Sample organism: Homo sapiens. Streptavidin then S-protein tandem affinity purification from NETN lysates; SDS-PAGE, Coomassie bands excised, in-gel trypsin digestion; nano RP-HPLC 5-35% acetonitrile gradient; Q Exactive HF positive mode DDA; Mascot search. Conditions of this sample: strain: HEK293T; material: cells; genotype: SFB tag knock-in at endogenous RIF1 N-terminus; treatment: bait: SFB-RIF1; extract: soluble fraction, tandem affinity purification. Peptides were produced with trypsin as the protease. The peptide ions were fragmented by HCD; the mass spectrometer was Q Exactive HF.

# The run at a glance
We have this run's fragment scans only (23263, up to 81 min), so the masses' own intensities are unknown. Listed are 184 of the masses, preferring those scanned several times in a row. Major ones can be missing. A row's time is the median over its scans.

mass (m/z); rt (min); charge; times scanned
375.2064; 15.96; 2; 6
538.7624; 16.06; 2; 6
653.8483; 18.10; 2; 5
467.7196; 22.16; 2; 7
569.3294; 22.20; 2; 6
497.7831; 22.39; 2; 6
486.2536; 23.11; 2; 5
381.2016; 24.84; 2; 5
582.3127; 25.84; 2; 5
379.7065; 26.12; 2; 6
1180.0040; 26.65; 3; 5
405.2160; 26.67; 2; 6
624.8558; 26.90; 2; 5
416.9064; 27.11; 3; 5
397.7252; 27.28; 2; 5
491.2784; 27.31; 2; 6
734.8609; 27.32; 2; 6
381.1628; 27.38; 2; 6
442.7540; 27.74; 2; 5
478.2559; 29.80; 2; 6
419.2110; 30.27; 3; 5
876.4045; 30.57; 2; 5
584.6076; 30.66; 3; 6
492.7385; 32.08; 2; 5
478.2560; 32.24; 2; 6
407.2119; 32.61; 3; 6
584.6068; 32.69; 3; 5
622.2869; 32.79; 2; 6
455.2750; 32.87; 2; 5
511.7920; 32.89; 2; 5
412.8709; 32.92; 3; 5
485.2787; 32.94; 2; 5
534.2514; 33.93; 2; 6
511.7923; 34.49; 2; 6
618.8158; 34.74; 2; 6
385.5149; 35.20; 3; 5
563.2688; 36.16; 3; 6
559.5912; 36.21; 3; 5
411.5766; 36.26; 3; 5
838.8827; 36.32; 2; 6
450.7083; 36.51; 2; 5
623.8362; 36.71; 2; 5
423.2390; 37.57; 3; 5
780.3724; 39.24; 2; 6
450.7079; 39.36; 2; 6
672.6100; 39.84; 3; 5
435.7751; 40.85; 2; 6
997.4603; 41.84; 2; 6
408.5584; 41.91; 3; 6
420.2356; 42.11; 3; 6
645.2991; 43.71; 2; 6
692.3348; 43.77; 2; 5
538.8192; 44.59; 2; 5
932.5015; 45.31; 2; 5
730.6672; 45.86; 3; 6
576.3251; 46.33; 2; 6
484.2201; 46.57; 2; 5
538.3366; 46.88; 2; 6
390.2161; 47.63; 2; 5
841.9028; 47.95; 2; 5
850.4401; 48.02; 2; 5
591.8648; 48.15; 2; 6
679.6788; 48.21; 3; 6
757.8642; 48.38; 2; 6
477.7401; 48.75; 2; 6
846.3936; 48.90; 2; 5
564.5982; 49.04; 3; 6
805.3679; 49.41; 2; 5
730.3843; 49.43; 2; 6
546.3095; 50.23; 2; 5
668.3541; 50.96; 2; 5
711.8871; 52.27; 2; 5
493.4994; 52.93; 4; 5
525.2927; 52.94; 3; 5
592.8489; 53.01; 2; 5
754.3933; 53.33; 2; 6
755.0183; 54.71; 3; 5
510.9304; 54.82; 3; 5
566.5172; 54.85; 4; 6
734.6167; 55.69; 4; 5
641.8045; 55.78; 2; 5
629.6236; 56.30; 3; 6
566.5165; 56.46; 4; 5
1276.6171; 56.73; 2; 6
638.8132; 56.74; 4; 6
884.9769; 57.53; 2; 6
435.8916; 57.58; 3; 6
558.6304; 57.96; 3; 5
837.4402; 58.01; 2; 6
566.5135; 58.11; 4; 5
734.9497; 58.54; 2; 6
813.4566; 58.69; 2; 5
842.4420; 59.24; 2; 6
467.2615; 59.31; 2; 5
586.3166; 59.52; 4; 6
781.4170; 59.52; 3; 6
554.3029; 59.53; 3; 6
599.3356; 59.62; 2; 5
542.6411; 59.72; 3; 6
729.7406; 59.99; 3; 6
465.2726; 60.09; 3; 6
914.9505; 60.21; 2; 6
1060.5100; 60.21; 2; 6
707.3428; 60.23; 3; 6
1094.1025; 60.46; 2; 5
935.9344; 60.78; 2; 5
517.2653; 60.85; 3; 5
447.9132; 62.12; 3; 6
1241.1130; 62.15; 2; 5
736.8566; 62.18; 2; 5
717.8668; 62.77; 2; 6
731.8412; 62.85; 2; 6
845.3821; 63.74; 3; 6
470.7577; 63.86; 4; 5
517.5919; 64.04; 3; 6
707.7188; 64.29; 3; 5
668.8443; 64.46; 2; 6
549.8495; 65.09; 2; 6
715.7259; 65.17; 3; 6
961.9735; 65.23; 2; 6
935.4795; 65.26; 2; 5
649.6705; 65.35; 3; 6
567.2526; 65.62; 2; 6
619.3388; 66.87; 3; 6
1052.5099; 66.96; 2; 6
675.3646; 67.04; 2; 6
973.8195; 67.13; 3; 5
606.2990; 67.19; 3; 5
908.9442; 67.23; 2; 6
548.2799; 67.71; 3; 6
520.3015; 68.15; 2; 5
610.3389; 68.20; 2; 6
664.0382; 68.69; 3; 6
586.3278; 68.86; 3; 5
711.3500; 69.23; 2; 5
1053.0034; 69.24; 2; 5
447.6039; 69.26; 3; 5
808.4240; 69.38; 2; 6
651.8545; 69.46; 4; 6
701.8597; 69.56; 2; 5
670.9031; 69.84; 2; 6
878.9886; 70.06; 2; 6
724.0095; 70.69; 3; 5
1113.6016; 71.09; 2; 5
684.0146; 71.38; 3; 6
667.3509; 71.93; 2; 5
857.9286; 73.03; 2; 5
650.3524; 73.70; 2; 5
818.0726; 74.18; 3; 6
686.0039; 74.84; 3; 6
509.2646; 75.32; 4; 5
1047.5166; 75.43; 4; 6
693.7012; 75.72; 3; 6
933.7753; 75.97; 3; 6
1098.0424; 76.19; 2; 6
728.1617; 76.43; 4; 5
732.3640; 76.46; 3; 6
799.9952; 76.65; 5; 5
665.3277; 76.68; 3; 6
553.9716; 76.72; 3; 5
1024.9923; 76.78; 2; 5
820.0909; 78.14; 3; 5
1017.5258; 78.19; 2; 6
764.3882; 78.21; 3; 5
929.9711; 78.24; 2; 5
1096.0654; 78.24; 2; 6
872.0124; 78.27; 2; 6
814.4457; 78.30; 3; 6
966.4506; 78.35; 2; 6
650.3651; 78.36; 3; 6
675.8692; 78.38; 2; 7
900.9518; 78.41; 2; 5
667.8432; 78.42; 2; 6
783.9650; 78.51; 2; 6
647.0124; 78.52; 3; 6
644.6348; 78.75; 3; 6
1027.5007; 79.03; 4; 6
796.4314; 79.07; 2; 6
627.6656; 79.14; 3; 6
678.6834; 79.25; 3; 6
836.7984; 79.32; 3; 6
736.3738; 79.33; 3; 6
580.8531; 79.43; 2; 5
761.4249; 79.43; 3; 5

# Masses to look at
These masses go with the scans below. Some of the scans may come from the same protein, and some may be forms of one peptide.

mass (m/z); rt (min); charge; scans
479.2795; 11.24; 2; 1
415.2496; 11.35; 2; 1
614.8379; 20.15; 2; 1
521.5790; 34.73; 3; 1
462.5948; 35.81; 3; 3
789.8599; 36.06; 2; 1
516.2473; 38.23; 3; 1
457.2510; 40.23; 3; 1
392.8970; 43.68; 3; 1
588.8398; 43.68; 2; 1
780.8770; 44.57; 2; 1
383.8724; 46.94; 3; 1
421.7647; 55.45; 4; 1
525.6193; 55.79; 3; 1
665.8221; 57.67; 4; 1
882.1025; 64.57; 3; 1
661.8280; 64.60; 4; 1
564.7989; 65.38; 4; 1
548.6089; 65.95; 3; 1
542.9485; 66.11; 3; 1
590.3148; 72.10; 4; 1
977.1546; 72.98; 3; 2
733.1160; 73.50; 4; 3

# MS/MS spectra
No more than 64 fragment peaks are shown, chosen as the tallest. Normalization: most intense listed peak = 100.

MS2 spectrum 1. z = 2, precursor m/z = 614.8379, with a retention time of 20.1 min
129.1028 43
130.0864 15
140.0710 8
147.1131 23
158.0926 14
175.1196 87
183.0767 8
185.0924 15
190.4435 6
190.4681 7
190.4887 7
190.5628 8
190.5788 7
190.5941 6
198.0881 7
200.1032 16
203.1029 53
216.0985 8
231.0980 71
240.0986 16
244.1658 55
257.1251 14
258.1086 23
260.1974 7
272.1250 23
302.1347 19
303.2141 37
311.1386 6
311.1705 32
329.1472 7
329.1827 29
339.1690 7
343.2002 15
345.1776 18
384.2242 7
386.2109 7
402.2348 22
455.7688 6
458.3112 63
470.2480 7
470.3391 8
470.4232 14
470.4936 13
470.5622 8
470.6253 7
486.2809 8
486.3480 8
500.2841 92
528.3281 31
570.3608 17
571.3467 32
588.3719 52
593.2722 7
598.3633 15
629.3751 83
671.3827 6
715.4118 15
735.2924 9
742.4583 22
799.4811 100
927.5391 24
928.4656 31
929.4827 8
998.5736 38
Possible sequences:
1. TEAQGITGARPK: 99%
Peak identities:
y1-H2O: 129.1028
y1-NH3: 130.0864
y1: 147.1131
a2: 203.1029
b2: 231.0980
y2: 244.1658
AQG internal: 257.1251
b3: 302.1347
EAQ internal: 329.1472
GITG internal: 329.1827
ITGA internal: 343.2002
y5: 528.3281
y6: 629.3751
y7: 742.4583
y8: 799.4811
y9: 927.5391
y10: 998.5736

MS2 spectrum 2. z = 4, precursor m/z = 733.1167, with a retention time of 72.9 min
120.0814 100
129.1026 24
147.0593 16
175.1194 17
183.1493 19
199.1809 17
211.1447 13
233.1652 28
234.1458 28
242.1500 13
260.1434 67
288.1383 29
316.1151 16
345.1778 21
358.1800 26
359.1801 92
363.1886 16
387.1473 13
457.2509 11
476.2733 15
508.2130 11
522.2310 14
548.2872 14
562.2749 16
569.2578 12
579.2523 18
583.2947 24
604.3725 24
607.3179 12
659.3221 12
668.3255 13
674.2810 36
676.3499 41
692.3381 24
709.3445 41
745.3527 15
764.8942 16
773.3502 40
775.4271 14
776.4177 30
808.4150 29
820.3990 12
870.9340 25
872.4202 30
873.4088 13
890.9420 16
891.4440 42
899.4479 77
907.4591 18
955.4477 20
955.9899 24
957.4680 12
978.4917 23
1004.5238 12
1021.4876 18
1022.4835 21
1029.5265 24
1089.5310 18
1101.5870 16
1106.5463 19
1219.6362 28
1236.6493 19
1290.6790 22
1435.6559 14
Possible sequences:
1. C[+71.0371]LAAEDVVFIGPDTHAIQAMGDKIESK: 90%
Peak identities:
immonium F: 120.0814
y1-H2O: 129.1026
a1: 147.0593
y2: 234.1458
IQ internal: 242.1500
a2: 260.1434
b2: 288.1383
AED internal: 316.1151
y3-H2O: 345.1778
b3: 359.1801
y3: 363.1886
y4: 476.2733
PDTHA internal: 522.2310
y5: 604.3725
b6: 674.2810
a7: 745.3527
y14++: 764.8942
b7: 773.3502
y7: 776.4177
b15++: 820.3990
y16++: 870.9340
b8: 872.4202
y17-NH3++: 890.9420
y17++: 899.4479
y8: 907.4591
y18++: 955.9899
y9: 978.4917
y19++: 1029.5265
y10-NH3: 1089.5310
y10: 1106.5463
y11: 1219.6362
y12: 1290.6790

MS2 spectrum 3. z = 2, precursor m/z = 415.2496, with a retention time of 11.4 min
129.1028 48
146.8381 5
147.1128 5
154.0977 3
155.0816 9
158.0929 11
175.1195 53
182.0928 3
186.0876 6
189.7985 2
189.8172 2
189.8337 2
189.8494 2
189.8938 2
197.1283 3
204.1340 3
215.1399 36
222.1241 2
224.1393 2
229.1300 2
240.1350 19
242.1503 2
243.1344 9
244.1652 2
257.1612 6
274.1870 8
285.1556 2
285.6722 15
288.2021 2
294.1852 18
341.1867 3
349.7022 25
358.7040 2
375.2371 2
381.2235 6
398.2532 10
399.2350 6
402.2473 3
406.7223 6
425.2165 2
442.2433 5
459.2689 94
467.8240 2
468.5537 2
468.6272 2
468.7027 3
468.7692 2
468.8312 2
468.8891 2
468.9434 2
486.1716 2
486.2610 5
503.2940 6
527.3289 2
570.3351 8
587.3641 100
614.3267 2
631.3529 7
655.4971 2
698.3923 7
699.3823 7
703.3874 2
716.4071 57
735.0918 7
Possible sequences:
1. IEKGQVR: 99%
Peak identities:
y1-NH3: 158.0929
y1: 175.1195
GQ internal: 186.0876
a2: 215.1399
b2: 243.1344
y2-NH3: 257.1612
y2: 274.1870
GQV internal: 285.1556
y5-NH3++: 285.6722
y5++: 294.1852
y6-H2O++: 349.7022
y6++: 358.7040
y3: 402.2473
y4-NH3: 442.2433
y4: 459.2689
y5-NH3: 570.3351
y5: 587.3641
y6-H2O: 698.3923
y6-NH3: 699.3823
y6: 716.4071

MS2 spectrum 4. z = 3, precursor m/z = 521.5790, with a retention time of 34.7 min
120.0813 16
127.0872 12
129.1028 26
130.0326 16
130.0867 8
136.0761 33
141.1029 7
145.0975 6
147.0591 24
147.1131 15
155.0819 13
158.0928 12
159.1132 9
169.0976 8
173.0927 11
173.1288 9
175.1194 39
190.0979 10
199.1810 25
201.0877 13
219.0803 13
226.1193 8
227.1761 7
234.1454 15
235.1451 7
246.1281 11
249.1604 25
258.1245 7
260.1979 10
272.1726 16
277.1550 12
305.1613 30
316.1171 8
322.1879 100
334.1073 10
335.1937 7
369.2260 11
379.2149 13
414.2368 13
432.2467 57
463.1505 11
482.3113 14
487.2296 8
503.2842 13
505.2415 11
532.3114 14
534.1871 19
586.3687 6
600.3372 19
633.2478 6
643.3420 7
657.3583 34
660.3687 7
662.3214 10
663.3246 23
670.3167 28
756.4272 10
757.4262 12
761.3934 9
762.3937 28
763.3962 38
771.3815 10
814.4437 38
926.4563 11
Possible sequences:
1. M[+15.9949]ADEAVC[+71.0371]VGPAPTSK: 90%
Peak identities:
y1-H2O: 129.1028
y1-NH3: 130.0867
y1: 147.1131
b2-CH4SO: 155.0819
b2: 219.0803
GPA internal: 226.1193
y2: 234.1454
ADE internal: 316.1171
b3: 334.1073
y3: 335.1937
y4-H2O: 414.2368
y4: 432.2467
b4: 463.1505
y5: 503.2842
b5: 534.1871
y6: 600.3372
y7: 657.3583
y8: 756.4272

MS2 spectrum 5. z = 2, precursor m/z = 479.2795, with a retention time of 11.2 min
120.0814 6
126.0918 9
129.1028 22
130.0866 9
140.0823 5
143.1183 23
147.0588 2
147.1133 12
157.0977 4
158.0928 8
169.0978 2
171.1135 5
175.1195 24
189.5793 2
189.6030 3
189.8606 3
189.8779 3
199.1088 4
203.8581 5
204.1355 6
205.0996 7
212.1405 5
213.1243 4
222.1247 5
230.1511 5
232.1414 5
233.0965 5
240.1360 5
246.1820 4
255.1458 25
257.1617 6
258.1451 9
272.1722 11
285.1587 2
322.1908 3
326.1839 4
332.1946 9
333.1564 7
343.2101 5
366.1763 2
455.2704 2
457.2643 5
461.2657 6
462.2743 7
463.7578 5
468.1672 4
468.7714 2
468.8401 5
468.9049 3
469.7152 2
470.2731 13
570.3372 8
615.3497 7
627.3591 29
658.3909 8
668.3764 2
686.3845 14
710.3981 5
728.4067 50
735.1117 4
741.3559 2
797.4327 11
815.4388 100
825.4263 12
Possible sequences:
1. NISAKTAPR: 90%
Peak identities:
y1-NH3: 158.0928
y1: 175.1195
y2-NH3: 255.1458
y2: 272.1722
y3-NH3: 326.1839
y3: 343.2101
precursor-H2O++: 470.2731
b6: 615.3497
a7: 658.3909
b7-H2O: 668.3764
b7: 686.3845

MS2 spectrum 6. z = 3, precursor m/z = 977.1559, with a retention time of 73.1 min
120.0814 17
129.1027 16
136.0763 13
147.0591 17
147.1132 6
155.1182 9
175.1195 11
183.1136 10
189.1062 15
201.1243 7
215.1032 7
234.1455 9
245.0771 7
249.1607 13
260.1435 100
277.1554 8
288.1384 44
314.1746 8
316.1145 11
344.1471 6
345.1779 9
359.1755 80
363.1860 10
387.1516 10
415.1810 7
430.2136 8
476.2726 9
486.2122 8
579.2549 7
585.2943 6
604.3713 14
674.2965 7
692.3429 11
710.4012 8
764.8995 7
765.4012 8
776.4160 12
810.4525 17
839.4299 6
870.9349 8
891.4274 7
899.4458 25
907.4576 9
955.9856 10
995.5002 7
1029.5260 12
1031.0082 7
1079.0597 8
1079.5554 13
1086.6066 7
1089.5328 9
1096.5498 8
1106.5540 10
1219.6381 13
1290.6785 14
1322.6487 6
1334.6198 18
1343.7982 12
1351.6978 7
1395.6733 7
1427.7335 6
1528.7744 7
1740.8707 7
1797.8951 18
Same neutral mass as scan 2, in a different charge state and at about the same time. Shared peaks include scan 2's y10, y11, y12, y14++, y16++, y17++, y18++ and y19++.
Possible sequences:
1. C[+71.0371]LAAEDVVFIGPDTHAIQAMGDKIESK: 90%
Peak identities:
immonium F: 120.0814
y1-H2O: 129.1027
a1: 147.0591
y1: 147.1132
DV internal: 215.1032
y2: 234.1455
ED internal: 245.0771
a2: 260.1435
b2: 288.1384
DVV internal: 314.1746
AED internal: 316.1145
EDV internal: 344.1471
y3-H2O: 345.1779
b3: 359.1755
y3: 363.1860
AAED internal: 387.1516
AEDV internal: 415.1810
b4: 430.2136
y4: 476.2726
y5: 604.3713
y14++: 764.8995
y14++ isotope: 765.4012
y7: 776.4160
y16++: 870.9349
y17++: 899.4458
y8: 907.4576
y18++: 955.9856
y19++: 1029.5260
y20++: 1079.0597
y20++ isotope: 1079.5554
y10-NH3: 1089.5328
y10: 1106.5540
y11: 1219.6381
y12: 1290.6785
y13: 1427.7335
y14: 1528.7744
y16: 1740.8707
y17: 1797.8951

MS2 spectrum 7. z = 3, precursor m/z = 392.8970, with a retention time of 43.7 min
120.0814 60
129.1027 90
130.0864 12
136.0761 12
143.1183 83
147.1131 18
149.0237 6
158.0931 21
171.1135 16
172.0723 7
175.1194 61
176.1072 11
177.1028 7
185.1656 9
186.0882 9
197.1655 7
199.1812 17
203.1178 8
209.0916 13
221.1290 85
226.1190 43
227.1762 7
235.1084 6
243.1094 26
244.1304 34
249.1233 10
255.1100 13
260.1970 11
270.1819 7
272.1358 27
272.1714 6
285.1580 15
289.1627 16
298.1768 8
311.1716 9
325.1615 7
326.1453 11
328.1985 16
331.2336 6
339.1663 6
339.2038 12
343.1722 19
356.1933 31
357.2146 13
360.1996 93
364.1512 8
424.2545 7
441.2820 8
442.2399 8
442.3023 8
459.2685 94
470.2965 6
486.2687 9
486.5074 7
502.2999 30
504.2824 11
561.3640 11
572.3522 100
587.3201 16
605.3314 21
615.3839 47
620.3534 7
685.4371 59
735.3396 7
Possible sequences:
1. TFDKILVANR: 99%
Peak identities:
immonium F: 120.0814
VA-CO internal: 143.1183
y1-NH3: 158.0931
VA internal: 171.1135
y1: 175.1194
AN internal: 186.0882
IL-CO internal: 199.1812
a2: 221.1290
IL internal: 227.1762
DK internal: 244.1304
b2: 249.1233
y2-NH3: 272.1358
VAN internal: 285.1580
y2: 289.1627
y3-NH3: 343.1722
DKI internal: 357.2146
y3: 360.1996
b3: 364.1512
y4-NH3: 442.2399
y4: 459.2685
DKIL internal: 470.2965
FDKI internal: 504.2824
y5: 572.3522
b5-H2O: 587.3201
b5: 605.3314
y6: 685.4371

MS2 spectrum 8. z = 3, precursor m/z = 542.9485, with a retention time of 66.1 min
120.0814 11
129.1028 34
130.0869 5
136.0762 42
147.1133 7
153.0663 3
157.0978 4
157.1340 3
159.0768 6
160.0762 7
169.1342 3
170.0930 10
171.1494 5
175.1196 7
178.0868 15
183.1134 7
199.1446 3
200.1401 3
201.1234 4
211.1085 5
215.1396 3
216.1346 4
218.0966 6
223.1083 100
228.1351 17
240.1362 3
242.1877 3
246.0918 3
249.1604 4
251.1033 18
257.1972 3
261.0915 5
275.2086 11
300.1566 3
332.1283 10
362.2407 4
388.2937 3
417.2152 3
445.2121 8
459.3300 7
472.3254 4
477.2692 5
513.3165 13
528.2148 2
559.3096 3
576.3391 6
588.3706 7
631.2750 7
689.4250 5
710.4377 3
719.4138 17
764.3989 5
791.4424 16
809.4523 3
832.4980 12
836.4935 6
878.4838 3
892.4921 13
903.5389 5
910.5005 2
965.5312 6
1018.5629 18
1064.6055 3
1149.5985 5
Possible sequences:
1. SYLNMDAIMEAIKK: 99%
Peak identities:
y1-H2O: 129.1028
y1-NH3: 130.0869
immonium Y: 136.0762
y1: 147.1133
LN-CO internal: 200.1401
NM-CO internal: 218.0966
a2: 223.1083
LN internal: 228.1351
IK internal: 242.1877
NM internal: 246.0918
b2: 251.1033
y2-H2O: 257.1972
ME internal: 261.0915
y2: 275.2086
DAI internal: 300.1566
MEA internal: 332.1283
y3: 388.2937
AIME internal: 445.2121
y4: 459.3300
y5: 588.3706
y6: 719.4138
y7: 832.4980
y8: 903.5389
y9: 1018.5629
y10: 1149.5985

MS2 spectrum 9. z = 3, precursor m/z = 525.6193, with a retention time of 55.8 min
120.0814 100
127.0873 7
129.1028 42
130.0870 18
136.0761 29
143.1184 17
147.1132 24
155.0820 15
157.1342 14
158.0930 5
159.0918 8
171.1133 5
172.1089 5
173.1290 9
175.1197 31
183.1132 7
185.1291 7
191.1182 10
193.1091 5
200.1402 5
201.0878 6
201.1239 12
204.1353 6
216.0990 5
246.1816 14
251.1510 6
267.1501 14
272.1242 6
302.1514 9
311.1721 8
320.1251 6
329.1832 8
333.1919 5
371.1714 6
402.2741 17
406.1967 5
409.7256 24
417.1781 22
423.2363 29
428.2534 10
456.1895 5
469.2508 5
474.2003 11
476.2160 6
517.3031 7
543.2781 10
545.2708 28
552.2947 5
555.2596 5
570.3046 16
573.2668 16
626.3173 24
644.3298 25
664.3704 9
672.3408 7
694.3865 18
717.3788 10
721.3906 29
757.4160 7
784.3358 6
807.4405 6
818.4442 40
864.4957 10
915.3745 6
Possible sequences:
1. KAEVN[Deamidated]TIPGFDGVVK: 99%
Peak identities:
immonium F: 120.0814
PG-CO internal: 127.0873
y1-H2O: 129.1028
y1-NH3: 130.0870
y1: 147.1132
PG internal: 155.0820
y3++: 173.1290
b2-NH3: 183.1132
b2: 200.1402
AE internal: 201.0878
y2: 246.1816
DGV internal: 272.1242
PGF internal: 302.1514
b3-H2O: 311.1721
GFD internal: 320.1251
b3: 329.1832
y4: 402.2741
y8++: 409.7256
PGFD internal: 417.1781
b4: 428.2534
PGFDG internal: 474.2003
y5: 517.3031
b5: 543.2781
PGFDGV internal: 573.2668
b6-H2O: 626.3173
b6: 644.3298
y6: 664.3704
y7: 721.3906
b7: 757.4160
y8: 818.4442

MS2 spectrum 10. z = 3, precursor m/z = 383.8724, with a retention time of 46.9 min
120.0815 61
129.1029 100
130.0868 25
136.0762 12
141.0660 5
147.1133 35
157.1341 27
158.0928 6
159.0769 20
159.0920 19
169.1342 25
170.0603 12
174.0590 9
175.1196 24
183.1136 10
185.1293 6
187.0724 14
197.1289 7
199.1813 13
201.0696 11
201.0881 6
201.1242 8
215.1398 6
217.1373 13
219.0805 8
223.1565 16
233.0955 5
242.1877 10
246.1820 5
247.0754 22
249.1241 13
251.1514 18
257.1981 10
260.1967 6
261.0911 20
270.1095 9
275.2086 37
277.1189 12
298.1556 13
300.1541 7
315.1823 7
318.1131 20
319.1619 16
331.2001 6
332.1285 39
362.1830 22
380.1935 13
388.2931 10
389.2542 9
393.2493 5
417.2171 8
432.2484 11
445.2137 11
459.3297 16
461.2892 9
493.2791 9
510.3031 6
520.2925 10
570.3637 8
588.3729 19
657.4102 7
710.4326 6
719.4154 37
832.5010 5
Against scan 8, this peptide measures about 477.23 Da lighter. Shared peaks include scan 8's y1, y2, y3, y4, y5, y6 and y7.
Possible sequences:
1. MDAIMEAIKK: 99%
Peak identities:
y1-H2O: 129.1029
y1-NH3: 130.0868
y1: 147.1133
a2: 219.0805
b2: 247.0754
y2-H2O: 257.1981
y2: 275.2086
DAI internal: 300.1541
b3: 318.1131
MEA internal: 332.1285
y3: 388.2931
AIME internal: 445.2137
y4: 459.3297
y5-H2O: 570.3637
y5: 588.3729
y6: 719.4154
y7: 832.5010

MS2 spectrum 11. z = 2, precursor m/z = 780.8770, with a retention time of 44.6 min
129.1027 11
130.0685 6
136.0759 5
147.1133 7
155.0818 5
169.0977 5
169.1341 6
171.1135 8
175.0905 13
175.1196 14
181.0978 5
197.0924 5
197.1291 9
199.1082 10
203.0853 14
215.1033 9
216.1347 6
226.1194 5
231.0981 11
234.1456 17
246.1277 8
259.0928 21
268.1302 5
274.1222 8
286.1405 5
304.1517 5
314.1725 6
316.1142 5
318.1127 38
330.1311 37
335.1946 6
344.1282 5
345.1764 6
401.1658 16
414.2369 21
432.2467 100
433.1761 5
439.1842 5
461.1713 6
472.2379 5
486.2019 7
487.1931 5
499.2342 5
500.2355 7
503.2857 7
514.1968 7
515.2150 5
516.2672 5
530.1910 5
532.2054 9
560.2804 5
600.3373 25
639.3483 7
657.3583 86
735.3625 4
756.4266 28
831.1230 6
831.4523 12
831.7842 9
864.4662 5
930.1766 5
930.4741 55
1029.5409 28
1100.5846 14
Possible sequences:
1. MADE[+14.0157]AVC[+71.0371]VGPAPTSK: 40%
Peak identities:
y1-H2O: 129.1027
y1: 147.1133
GP internal: 155.0818
PA internal: 169.0977
AV internal: 171.1135
a2: 175.0905
PT-H2O internal: 181.0978
E[+14.0157]A-H2O internal: 197.0924
PT internal: 199.1082
b2: 203.0853
E[+14.0157]A internal: 215.1033
y2-H2O: 216.1347
GPA internal: 226.1194
DE[+14.0157]-CO internal: 231.0981
y2: 234.1456
VC[+71.0371]-CO internal: 246.1277
DE[+14.0157] internal: 259.0928
PTS-H2O internal: 268.1302
VC[+71.0371] internal: 274.1222
PTS internal: 286.1405
E[+14.0157]AV internal: 314.1725
b3: 318.1127
ADE[+14.0157] internal: 330.1311
y3: 335.1946
ADE[+14.0157]A internal: 401.1658
y4-H2O: 414.2369
y4: 432.2467
a4: 433.1761
b4: 461.1713
y5: 503.2857
b5-H2O: 514.1968
b5: 532.2054
y6: 600.3373
y7-H2O: 639.3483
y7: 657.3583
y8: 756.4266
y9: 930.4741
y10: 1029.5409
y11: 1100.5846

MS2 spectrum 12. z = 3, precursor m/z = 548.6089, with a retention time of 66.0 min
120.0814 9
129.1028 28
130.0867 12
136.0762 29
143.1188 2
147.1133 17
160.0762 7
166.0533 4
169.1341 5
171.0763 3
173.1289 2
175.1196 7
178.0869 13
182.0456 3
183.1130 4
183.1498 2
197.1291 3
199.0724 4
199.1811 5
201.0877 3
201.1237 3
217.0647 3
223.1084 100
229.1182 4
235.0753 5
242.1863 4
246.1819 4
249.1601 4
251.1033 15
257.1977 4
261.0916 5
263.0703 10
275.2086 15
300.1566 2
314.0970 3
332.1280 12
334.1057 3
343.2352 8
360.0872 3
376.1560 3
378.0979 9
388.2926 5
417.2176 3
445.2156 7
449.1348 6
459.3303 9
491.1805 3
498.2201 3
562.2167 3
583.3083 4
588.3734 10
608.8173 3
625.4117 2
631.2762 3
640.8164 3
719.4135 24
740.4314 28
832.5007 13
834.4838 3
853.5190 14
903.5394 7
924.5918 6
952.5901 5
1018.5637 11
Relative to scan 8, this peptide measures about 16.98 Da heavier. Shared peaks include that scan's y2, y3, y4, y5, y6, y7, y8 and y9.
Possible sequences:
1. SYLN[Deamidated]M[Oxidation]DAIMEAIKK: 95%
Peak identities:
y1-H2O: 129.1028
y1-NH3: 130.0867
immonium Y: 136.0762
y1: 147.1133
EA internal: 201.0877
LN[Deamidated]-CO internal: 201.1237
a2: 223.1084
LN[Deamidated] internal: 229.1182
N[Deamidated]M[Oxidation]-CO internal: 235.0753
IK internal: 242.1863
b2: 251.1033
y2-H2O: 257.1977
ME internal: 261.0916
N[Deamidated]M[Oxidation] internal: 263.0703
y2: 275.2086
DAI internal: 300.1566
MEA internal: 332.1280
M[Oxidation]DA internal: 334.1057
LN[Deamidated]M[Oxidation] internal: 376.1560
N[Deamidated]M[Oxidation]D internal: 378.0979
y3: 388.2926
AIME internal: 445.2156
N[Deamidated]M[Oxidation]DA internal: 449.1348
y4: 459.3303
LN[Deamidated]M[Oxidation]D internal: 491.1805
y10++: 583.3083
y5: 588.3734
y11-CH4SO++: 608.8173
y11++: 640.8164
y6: 719.4135
y7: 832.5007
y8: 903.5394
y9: 1018.5637

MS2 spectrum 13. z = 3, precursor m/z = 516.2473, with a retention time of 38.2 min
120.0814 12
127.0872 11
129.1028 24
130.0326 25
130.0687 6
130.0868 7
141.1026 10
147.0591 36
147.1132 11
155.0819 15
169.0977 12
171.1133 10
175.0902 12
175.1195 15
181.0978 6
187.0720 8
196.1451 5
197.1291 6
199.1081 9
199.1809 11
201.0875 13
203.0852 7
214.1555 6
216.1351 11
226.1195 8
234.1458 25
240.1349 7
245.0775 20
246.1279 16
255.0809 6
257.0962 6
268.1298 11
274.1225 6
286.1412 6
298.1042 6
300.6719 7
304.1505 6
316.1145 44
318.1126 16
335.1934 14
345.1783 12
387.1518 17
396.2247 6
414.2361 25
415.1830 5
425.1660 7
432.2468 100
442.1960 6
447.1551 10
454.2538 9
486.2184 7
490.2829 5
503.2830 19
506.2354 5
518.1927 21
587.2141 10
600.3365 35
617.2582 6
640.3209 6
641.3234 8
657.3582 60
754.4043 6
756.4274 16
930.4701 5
Relative to scan 4, the neutral mass is about 16.00 Da lighter. The peaks in common include scan 4's y1, y2, y3, y4, y5, y6, y7 and y8. Moved by the same mass: that scan's b2 to 203.0852, b3 to 318.1126, b4 to 447.1551, b5 to 518.1927.
Possible sequences:
1. MADEAVC[+71.0371]VGPAPTSK: 90%
Peak identities:
GP-CO internal: 127.0872
y1-H2O: 129.1028
y1-NH3: 130.0868
PA-CO internal: 141.1026
y1: 147.1132
GP internal: 155.0819
PA internal: 169.0977
AV internal: 171.1133
a2: 175.0902
PT-H2O internal: 181.0978
AD internal: 187.0720
PT internal: 199.1081
EA internal: 201.0875
b2: 203.0852
y2-H2O: 216.1351
GPA internal: 226.1195
y2: 234.1458
DE internal: 245.0775
VC[+71.0371]-CO internal: 246.1279
PTS-H2O internal: 268.1298
VC[+71.0371] internal: 274.1225
PTS internal: 286.1412
ADE-H2O internal: 298.1042
y6++: 300.6719
ADE internal: 316.1145
b3: 318.1126
y3: 335.1934
ADEA internal: 387.1518
y4-H2O: 414.2361
DEAV internal: 415.1830
y4: 432.2468
b4: 447.1551
y5: 503.2830
b5: 518.1927
y6: 600.3365
b6: 617.2582
y7: 657.3582
y8: 756.4274
y9: 930.4701

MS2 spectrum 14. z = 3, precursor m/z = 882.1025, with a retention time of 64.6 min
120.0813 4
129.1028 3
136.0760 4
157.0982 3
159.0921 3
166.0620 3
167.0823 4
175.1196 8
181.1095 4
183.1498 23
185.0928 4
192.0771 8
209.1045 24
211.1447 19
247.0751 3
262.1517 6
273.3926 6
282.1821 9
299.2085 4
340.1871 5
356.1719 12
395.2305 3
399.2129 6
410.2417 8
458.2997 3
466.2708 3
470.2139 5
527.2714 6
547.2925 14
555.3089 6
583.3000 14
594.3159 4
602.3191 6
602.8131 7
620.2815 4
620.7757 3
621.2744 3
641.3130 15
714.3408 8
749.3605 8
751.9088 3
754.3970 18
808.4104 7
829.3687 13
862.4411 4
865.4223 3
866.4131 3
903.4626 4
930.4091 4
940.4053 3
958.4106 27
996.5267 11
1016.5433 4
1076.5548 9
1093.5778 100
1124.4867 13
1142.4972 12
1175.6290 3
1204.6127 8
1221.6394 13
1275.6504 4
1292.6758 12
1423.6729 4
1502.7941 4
Possible sequences:
1. AHFGGIMDEPSPLAQPLELNQHSR: 99%
Peak identities:
immonium F: 120.0813
PS-CO internal: 157.0982
PS-H2O internal: 167.0823
y1: 175.1196
a2: 181.1095
PL-CO internal: 183.1498
PS internal: 185.0928
b2: 209.1045
PL internal: 211.1447
MD internal: 247.0751
y2: 262.1517
PLA internal: 282.1821
PLE internal: 340.1871
b3: 356.1719
PSPL internal: 395.2305
y3: 399.2129
PLAQ internal: 410.2417
PSPLA internal: 466.2708
b5: 470.2139
y4: 527.2714
y9++: 547.2925
a6: 555.3089
b6: 583.3000
y10-H2O++: 602.3191
y10-NH3++: 602.8131
b12++: 620.2815
y5: 641.3130
b7: 714.3408
y13++: 751.9088
y6: 754.3970
b8: 829.3687
y7-H2O: 865.4223
y7-NH3: 866.4131
b9-H2O: 940.4053
b9: 958.4106
y8: 996.5267
y9-NH3: 1076.5548
y9: 1093.5778
b11-H2O: 1124.4867
b11: 1142.4972
y10-NH3: 1204.6127
y10: 1221.6394
y11-NH3: 1275.6504
y11: 1292.6758
b14: 1423.6729

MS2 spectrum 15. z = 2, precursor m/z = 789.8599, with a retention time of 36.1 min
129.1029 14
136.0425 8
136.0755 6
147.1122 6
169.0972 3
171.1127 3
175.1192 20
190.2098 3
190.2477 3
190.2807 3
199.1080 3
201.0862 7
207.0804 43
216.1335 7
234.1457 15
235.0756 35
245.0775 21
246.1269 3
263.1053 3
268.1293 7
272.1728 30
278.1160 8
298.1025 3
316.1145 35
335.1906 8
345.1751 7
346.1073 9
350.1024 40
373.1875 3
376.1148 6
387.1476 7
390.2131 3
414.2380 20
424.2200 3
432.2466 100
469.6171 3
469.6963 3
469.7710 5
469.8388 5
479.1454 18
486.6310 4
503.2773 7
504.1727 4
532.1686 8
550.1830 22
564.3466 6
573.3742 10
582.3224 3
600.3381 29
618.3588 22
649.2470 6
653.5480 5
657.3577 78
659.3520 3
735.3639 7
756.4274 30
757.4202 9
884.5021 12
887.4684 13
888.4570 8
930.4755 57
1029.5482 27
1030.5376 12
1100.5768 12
Possible sequences:
1. M[+31.9898]ADEAVC[+71.0371]VGPAPTSK: 40%
Peak identities:
y1-H2O: 129.1029
a1: 136.0425
y1: 147.1122
PA internal: 169.0972
AV internal: 171.1127
PT internal: 199.1080
EA internal: 201.0862
a2: 207.0804
y2-H2O: 216.1335
y2: 234.1457
b2: 235.0756
DE internal: 245.0775
ADE-H2O internal: 298.1025
ADE internal: 316.1145
y3: 335.1906
b3: 350.1024
y4-H2O: 414.2380
y4: 432.2466
b4: 479.1454
b5-H2O: 532.1686
b5: 550.1830
y6-H2O: 582.3224
y6: 600.3381
b6: 649.2470
y7: 657.3577
y8: 756.4274
y9: 930.4755
y10: 1029.5482
y11: 1100.5768

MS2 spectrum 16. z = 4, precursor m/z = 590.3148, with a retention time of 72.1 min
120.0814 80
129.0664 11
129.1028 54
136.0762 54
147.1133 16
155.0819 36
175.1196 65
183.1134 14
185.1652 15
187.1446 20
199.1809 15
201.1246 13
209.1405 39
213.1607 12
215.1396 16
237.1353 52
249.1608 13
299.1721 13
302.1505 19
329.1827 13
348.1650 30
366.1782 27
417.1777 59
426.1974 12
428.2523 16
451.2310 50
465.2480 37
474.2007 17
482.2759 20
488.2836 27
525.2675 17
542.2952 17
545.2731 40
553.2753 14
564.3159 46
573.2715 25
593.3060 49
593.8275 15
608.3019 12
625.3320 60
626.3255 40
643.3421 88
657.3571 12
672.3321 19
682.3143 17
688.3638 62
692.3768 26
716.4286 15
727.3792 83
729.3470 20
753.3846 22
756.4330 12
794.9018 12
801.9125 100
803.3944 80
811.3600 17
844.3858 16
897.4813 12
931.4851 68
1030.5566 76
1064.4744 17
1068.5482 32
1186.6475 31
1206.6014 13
Possible sequences:
1. KAEVNTIPGFDGVVKDAEE[Methyl]AVR: 85%
Peak identities:
immonium F: 120.0814
PG internal: 155.0819
y1: 175.1196
b2-NH3: 183.1134
TI-CO internal: 187.1446
TI internal: 215.1396
PGF internal: 302.1505
b3: 329.1827
PGFD internal: 417.1777
b4: 428.2523
PGFDG internal: 474.2007
y4: 488.2836
b5-NH3: 525.2675
b5: 542.2952
PGFDGV internal: 573.2715
y11++: 593.8275
b6-H2O: 625.3320
b6: 643.3421
y6: 688.3638
y14++: 753.3846
b7: 756.4330
y15++: 801.9125
y7: 803.3944
y8: 931.4851
y9: 1030.5566
y11: 1186.6475

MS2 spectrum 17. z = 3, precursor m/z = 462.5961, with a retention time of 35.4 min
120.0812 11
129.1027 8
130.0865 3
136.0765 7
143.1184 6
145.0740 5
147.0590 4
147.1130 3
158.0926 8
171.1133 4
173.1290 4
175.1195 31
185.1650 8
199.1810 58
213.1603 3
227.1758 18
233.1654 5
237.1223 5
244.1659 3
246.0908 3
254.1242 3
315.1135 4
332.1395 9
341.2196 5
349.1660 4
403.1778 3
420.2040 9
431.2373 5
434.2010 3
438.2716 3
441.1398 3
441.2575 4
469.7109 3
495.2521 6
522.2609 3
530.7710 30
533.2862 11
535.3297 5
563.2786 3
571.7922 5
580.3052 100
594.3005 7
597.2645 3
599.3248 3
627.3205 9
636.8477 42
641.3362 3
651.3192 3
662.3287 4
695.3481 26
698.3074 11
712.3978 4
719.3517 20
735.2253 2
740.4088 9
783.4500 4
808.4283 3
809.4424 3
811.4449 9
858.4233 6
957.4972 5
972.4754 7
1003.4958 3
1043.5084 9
Possible sequences:
1. ILVANRGEIAC[+71.0371]R: 90%
Peak identities:
VA-CO internal: 143.1184
y1-NH3: 158.0926
VA internal: 171.1133
y1: 175.1195
LV-CO internal: 185.1650
a2: 199.1810
LV internal: 213.1603
b2: 227.1758
AC[+71.0371] internal: 246.0908
y2-NH3: 332.1395
y2: 349.1660
y3-NH3: 403.1778
y3: 420.2040
VANR internal: 441.2575
y8++: 495.2521
y9-NH3++: 522.2609
y9++: 530.7710
y4: 533.2862
y10-NH3++: 571.7922
y10++: 580.3052
y11++: 636.8477
y5: 662.3287
y6: 719.3517
y7-NH3: 858.4233
y8-NH3: 972.4754
y9-NH3: 1043.5084
Probably co-isolated: LLTYNAAR [z=2] - y4 431.2373, y5 594.3005, y6 695.3481, y7 808.4283

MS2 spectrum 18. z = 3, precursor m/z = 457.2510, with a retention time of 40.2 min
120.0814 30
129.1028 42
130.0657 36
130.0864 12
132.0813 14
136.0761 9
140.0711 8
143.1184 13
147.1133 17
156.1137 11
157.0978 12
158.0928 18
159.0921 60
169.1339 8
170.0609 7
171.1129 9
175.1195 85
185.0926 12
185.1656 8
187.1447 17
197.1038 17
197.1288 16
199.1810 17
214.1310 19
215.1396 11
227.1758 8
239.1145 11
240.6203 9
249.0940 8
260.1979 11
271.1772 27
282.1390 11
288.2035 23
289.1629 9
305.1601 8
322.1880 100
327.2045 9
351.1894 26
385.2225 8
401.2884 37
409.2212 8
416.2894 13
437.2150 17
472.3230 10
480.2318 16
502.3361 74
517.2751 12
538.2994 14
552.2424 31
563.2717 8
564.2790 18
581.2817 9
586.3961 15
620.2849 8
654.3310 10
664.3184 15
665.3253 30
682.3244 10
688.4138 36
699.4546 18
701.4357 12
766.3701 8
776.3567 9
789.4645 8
Possible sequences:
1. GRHETTWTILR: 99%
Peak identities:
y1-NH3: 158.0928
immonium W: 159.0921
y1: 175.1195
TI-CO internal: 187.1447
b2-NH3: 197.1038
TI-H2O internal: 197.1288
IL-CO internal: 199.1810
b2: 214.1310
TI internal: 215.1396
IL internal: 227.1758
b4++: 240.6203
y2-NH3: 271.1772
b5-H2O++: 282.1390
y2: 288.2035
b3: 351.1894
y3: 401.2884
b4: 480.2318
y4: 502.3361
b5-H2O: 563.2717
b5: 581.2817
a6: 654.3310
b6-H2O: 664.3184
b6: 682.3244
y5: 688.4138
y6: 789.4645

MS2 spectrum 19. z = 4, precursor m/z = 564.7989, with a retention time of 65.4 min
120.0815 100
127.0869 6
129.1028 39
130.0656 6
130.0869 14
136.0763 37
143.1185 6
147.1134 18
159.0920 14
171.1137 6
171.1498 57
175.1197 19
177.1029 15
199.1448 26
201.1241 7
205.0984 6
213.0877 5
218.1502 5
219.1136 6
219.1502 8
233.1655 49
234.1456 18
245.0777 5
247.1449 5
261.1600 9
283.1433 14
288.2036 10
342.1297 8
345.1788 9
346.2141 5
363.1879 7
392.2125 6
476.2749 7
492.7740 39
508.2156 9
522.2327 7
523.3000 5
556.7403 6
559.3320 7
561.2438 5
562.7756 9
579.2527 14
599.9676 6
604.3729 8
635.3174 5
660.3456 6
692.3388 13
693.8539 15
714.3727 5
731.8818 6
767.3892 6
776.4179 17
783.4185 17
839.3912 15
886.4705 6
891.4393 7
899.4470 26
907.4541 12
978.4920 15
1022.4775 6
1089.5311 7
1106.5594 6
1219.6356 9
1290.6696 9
Compared with scan 2, this peptide measures about 673.27 Da lighter. The peaks in common include that scan's y5, y7, y8, y9, y10, y11, y12 and y17++. Moved by the same mass: that scan's b8 to 199.1448 (b2 here).
Possible sequences:
1. VVFIGPDTHAIQAMGDKIESK: 99%
Peak identities:
immonium F: 120.0815
y1-H2O: 129.1028
y1-NH3: 130.0869
IG-CO internal: 143.1185
y1: 147.1134
IG internal: 171.1137
a2: 171.1498
b2: 199.1448
PD internal: 213.0877
VF-CO internal: 219.1502
FI-CO internal: 233.1655
y2: 234.1456
VF internal: 247.1449
FI internal: 261.1600
y3-H2O: 345.1788
b3: 346.2141
y3: 363.1879
y4: 476.2749
PDTHA internal: 522.2327
y17+++: 599.9676
y5: 604.3729
PDTHAI internal: 635.3174
y13++: 714.3727
b14-H2O++: 731.8818
y7: 776.4179
y17++: 899.4470
y8: 907.4541
y9: 978.4920
y10-NH3: 1089.5311
y10: 1106.5594
y11: 1219.6356
y12: 1290.6696

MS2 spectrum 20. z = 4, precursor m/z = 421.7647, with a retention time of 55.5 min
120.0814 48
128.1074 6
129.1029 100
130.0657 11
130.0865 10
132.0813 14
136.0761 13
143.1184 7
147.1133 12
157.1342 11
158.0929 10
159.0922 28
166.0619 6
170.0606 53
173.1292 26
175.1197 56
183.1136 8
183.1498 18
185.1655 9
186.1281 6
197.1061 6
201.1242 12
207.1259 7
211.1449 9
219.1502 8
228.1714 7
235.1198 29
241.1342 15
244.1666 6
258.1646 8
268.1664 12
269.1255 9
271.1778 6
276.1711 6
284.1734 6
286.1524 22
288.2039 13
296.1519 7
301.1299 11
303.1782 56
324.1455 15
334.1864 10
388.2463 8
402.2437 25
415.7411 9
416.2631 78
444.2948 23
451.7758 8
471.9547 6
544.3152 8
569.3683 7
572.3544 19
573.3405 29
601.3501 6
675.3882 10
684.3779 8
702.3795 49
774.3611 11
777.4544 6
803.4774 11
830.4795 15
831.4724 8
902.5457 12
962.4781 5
Possible sequences:
1. VKEVLPHVPLGVIQR: 99%
Peak identities:
y1-NH3: 158.0929
y1: 175.1197
b2-NH3: 211.1449
b2: 228.1714
PLG internal: 268.1664
y2-NH3: 286.1524
y2: 303.1782
PHV internal: 334.1864
b7++: 402.2437
y3: 416.2631
b8++: 451.7758
b5: 569.3683
y5: 572.3544
PHVPLG internal: 601.3501
b7: 803.4774
b8: 902.5457

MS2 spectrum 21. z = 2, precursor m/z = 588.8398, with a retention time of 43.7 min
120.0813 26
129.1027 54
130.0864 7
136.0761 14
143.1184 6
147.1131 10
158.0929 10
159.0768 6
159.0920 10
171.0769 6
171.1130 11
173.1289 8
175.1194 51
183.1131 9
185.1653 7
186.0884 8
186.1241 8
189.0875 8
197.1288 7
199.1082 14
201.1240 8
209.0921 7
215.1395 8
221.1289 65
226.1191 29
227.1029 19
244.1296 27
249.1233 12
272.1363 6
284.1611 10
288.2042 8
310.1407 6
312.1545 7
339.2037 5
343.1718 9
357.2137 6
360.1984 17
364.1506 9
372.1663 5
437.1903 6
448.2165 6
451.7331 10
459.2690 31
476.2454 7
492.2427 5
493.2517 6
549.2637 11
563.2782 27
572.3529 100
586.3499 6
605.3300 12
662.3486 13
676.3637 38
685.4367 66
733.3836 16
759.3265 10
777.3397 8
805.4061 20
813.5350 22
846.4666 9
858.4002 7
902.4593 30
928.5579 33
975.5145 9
Same neutral mass as scan 7, in a different charge state and at about the same time. Recurring here: that scan's b2, b3, b5, y1, y3, y4, y5 and y6.
Possible sequences:
1. TFDKILVANR: 99%
Peak identities:
immonium F: 120.0813
VA-CO internal: 143.1184
y1-NH3: 158.0929
VA internal: 171.1130
y1: 175.1194
AN internal: 186.0884
a2: 221.1289
DK internal: 244.1296
b2: 249.1233
y2-NH3: 272.1363
y3-NH3: 343.1718
DKI internal: 357.2137
y3: 360.1984
b3: 364.1506
y4: 459.2690
b4: 492.2427
y5: 572.3529
b5: 605.3300
y6: 685.4367
y7: 813.5350
y8: 928.5579
Probably co-isolated: VTELALTASDR [z=2] - b2 201.1240, y4 448.2165, y5 549.2637, y6 662.3486, y7 733.3836, y8 846.4666, y9 975.5145

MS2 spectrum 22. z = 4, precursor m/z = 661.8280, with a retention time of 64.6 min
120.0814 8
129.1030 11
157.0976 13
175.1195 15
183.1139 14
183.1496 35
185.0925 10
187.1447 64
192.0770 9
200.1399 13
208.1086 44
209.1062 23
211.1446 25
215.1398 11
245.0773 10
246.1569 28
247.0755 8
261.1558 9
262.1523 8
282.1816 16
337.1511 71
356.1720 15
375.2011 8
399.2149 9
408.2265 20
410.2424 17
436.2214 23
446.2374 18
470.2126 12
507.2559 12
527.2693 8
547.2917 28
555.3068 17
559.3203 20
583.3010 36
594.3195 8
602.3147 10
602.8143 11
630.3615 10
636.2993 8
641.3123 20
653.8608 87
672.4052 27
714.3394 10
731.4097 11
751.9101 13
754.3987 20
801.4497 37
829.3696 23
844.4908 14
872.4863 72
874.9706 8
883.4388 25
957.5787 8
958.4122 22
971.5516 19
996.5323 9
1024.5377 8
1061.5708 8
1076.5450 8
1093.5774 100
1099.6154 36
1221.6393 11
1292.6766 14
The same neutral mass as scan 14, in a different charge state and at about the same time. The peaks in common include scan 14's y5, y6, y8, y9, y9++, y10, y11 and y13++.
Possible sequences:
1. AHFGGIMDEPSPLAQPLELNQHSR: 99%
Peak identities:
immonium F: 120.0814
y1: 175.1195
b2: 209.1062
y2: 262.1523
PLA internal: 282.1816
b3: 356.1720
FGGI internal: 375.2011
y3: 399.2149
PLAQ internal: 410.2424
b5: 470.2126
y4: 527.2693
y9++: 547.2917
a6: 555.3068
b6: 583.3010
y10-H2O++: 602.3147
y10-NH3++: 602.8143
y5: 641.3123
b7: 714.3394
y13++: 751.9101
y6: 754.3987
b8: 829.3696
y7: 883.4388
b9: 958.4122
y8: 996.5323
y9-NH3: 1076.5450
y9: 1093.5774
y10: 1221.6393
y11: 1292.6766
Probably co-isolated: TIQVENSHLILTGAGALNK [z=3] - b2 215.1398, y2 261.1558, y7 630.3615, y8 731.4097, y9 844.4908, y10 957.5787

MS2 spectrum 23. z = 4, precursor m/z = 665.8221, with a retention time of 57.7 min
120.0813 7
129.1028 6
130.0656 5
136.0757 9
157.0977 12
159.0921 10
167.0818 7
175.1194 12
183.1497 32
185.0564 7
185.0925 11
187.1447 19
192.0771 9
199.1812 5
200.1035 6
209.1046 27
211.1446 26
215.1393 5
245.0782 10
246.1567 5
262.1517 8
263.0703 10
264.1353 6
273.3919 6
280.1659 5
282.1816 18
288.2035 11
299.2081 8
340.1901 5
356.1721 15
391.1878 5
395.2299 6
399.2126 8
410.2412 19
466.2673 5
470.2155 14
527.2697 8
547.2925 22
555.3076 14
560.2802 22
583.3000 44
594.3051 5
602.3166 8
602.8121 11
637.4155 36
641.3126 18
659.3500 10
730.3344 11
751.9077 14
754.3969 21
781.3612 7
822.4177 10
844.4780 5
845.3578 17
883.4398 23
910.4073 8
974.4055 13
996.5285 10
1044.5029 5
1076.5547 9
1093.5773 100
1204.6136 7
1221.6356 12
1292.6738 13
Against scan 14, this peptide measures about 15.97 Da heavier. Recurring here: that scan's y5, y6, y8, y9, y9++, y10, y11 and y13++. Shifted by that mass: scan 14's b8 to 845.3578, b9 to 974.4055.
Possible sequences:
1. AHFGGIM[Oxidation]DEPSPLAQPLELNQHSR: 90%
Peak identities:
immonium F: 120.0813
PS-CO internal: 157.0977
PS-H2O internal: 167.0818
y1: 175.1194
PL-CO internal: 183.1497
PS internal: 185.0925
AQ internal: 200.1035
b2: 209.1046
PL internal: 211.1446
DE internal: 245.0782
y2: 262.1517
M[Oxidation]D internal: 263.0703
y4++: 264.1353
PLA internal: 282.1816
PLE internal: 340.1901
b3: 356.1721
PSPL internal: 395.2299
y3: 399.2126
PLAQ internal: 410.2412
PSPLA internal: 466.2673
b5: 470.2155
y4: 527.2697
y9++: 547.2925
a6: 555.3076
b6: 583.3000
y10-H2O++: 602.3166
y10-NH3++: 602.8121
y5: 641.3126
b7: 730.3344
y13++: 751.9077
y6: 754.3969
b8-CH4SO: 781.3612
b8: 845.3578
y7: 883.4398
b9-CH4SO: 910.4073
b9: 974.4055
y8: 996.5285
y9-NH3: 1076.5547
y9: 1093.5773
y10-NH3: 1204.6136
y10: 1221.6356
y11: 1292.6738

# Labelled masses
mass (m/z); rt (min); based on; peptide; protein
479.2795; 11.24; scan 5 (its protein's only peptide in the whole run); NISAKTAPR; CMTM1 (or a close relative) (rests on one peptide)
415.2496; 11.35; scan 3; IEKGQVR; PARP1 (or a close relative)
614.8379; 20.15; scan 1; TEAQGITGARPK; GPRASP2
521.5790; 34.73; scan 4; M[+15.9949]ADEAVC[+71.0371]VGPAPTSK; PCCA
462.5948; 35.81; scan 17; ILVANRGEIAC[+71.0371]R; PCCA
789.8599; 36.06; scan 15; M[+31.9898]ADEAVC[+71.0371]VGPAPTSK (only a guess); PCCA, if the peptide is right
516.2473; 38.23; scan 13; MADEAVC[+71.0371]VGPAPTSK; PCCA
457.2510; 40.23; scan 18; GRHETTWTILR; RHOT2
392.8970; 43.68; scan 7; TFDKILVANR; PCCA
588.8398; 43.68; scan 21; TFDKILVANR; PCCA
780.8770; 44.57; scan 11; MADE[+14.0157]AVC[+71.0371]VGPAPTSK (only a guess); PCCA, if the peptide is right
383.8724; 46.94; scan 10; MDAIMEAIKK; PCCA
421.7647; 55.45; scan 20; VKEVLPHVPLGVIQR; AUP1
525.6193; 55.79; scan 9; KAEVN[Deamidated]TIPGFDGVVK; PCCA
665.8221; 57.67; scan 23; AHFGGIM[Oxidation]DEPSPLAQPLELNQHSR; ACACA
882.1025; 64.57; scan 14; AHFGGIMDEPSPLAQPLELNQHSR; ACACA
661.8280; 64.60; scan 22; AHFGGIMDEPSPLAQPLELNQHSR; ACACA
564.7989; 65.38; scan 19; VVFIGPDTHAIQAMGDKIESK; PCCA
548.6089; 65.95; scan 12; SYLN[Deamidated]M[Oxidation]DAIMEAIKK; PCCA
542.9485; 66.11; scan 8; SYLNMDAIMEAIKK; PCCA
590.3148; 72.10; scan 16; KAEVNTIPGFDGVVKDAEE[Methyl]AVR; PCCA
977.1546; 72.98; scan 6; C[+71.0371]LAAEDVVFIGPDTHAIQAMGDKIESK; PCCA
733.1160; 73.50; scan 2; C[+71.0371]LAAEDVVFIGPDTHAIQAMGDKIESK; PCCA

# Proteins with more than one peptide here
- Scans 2, 4, 6, 7, 8, 9, 10, 12, 13, 16, 17, 19 and 21: 9 peptides of Propionyl-CoA carboxylase alpha chain, mitochondrial (PCCA, P05165). These scans cover residues 62-77, 105-133, 155-181 and 186-207 of its 728 residues. Scans 11 and 15 may belong here too.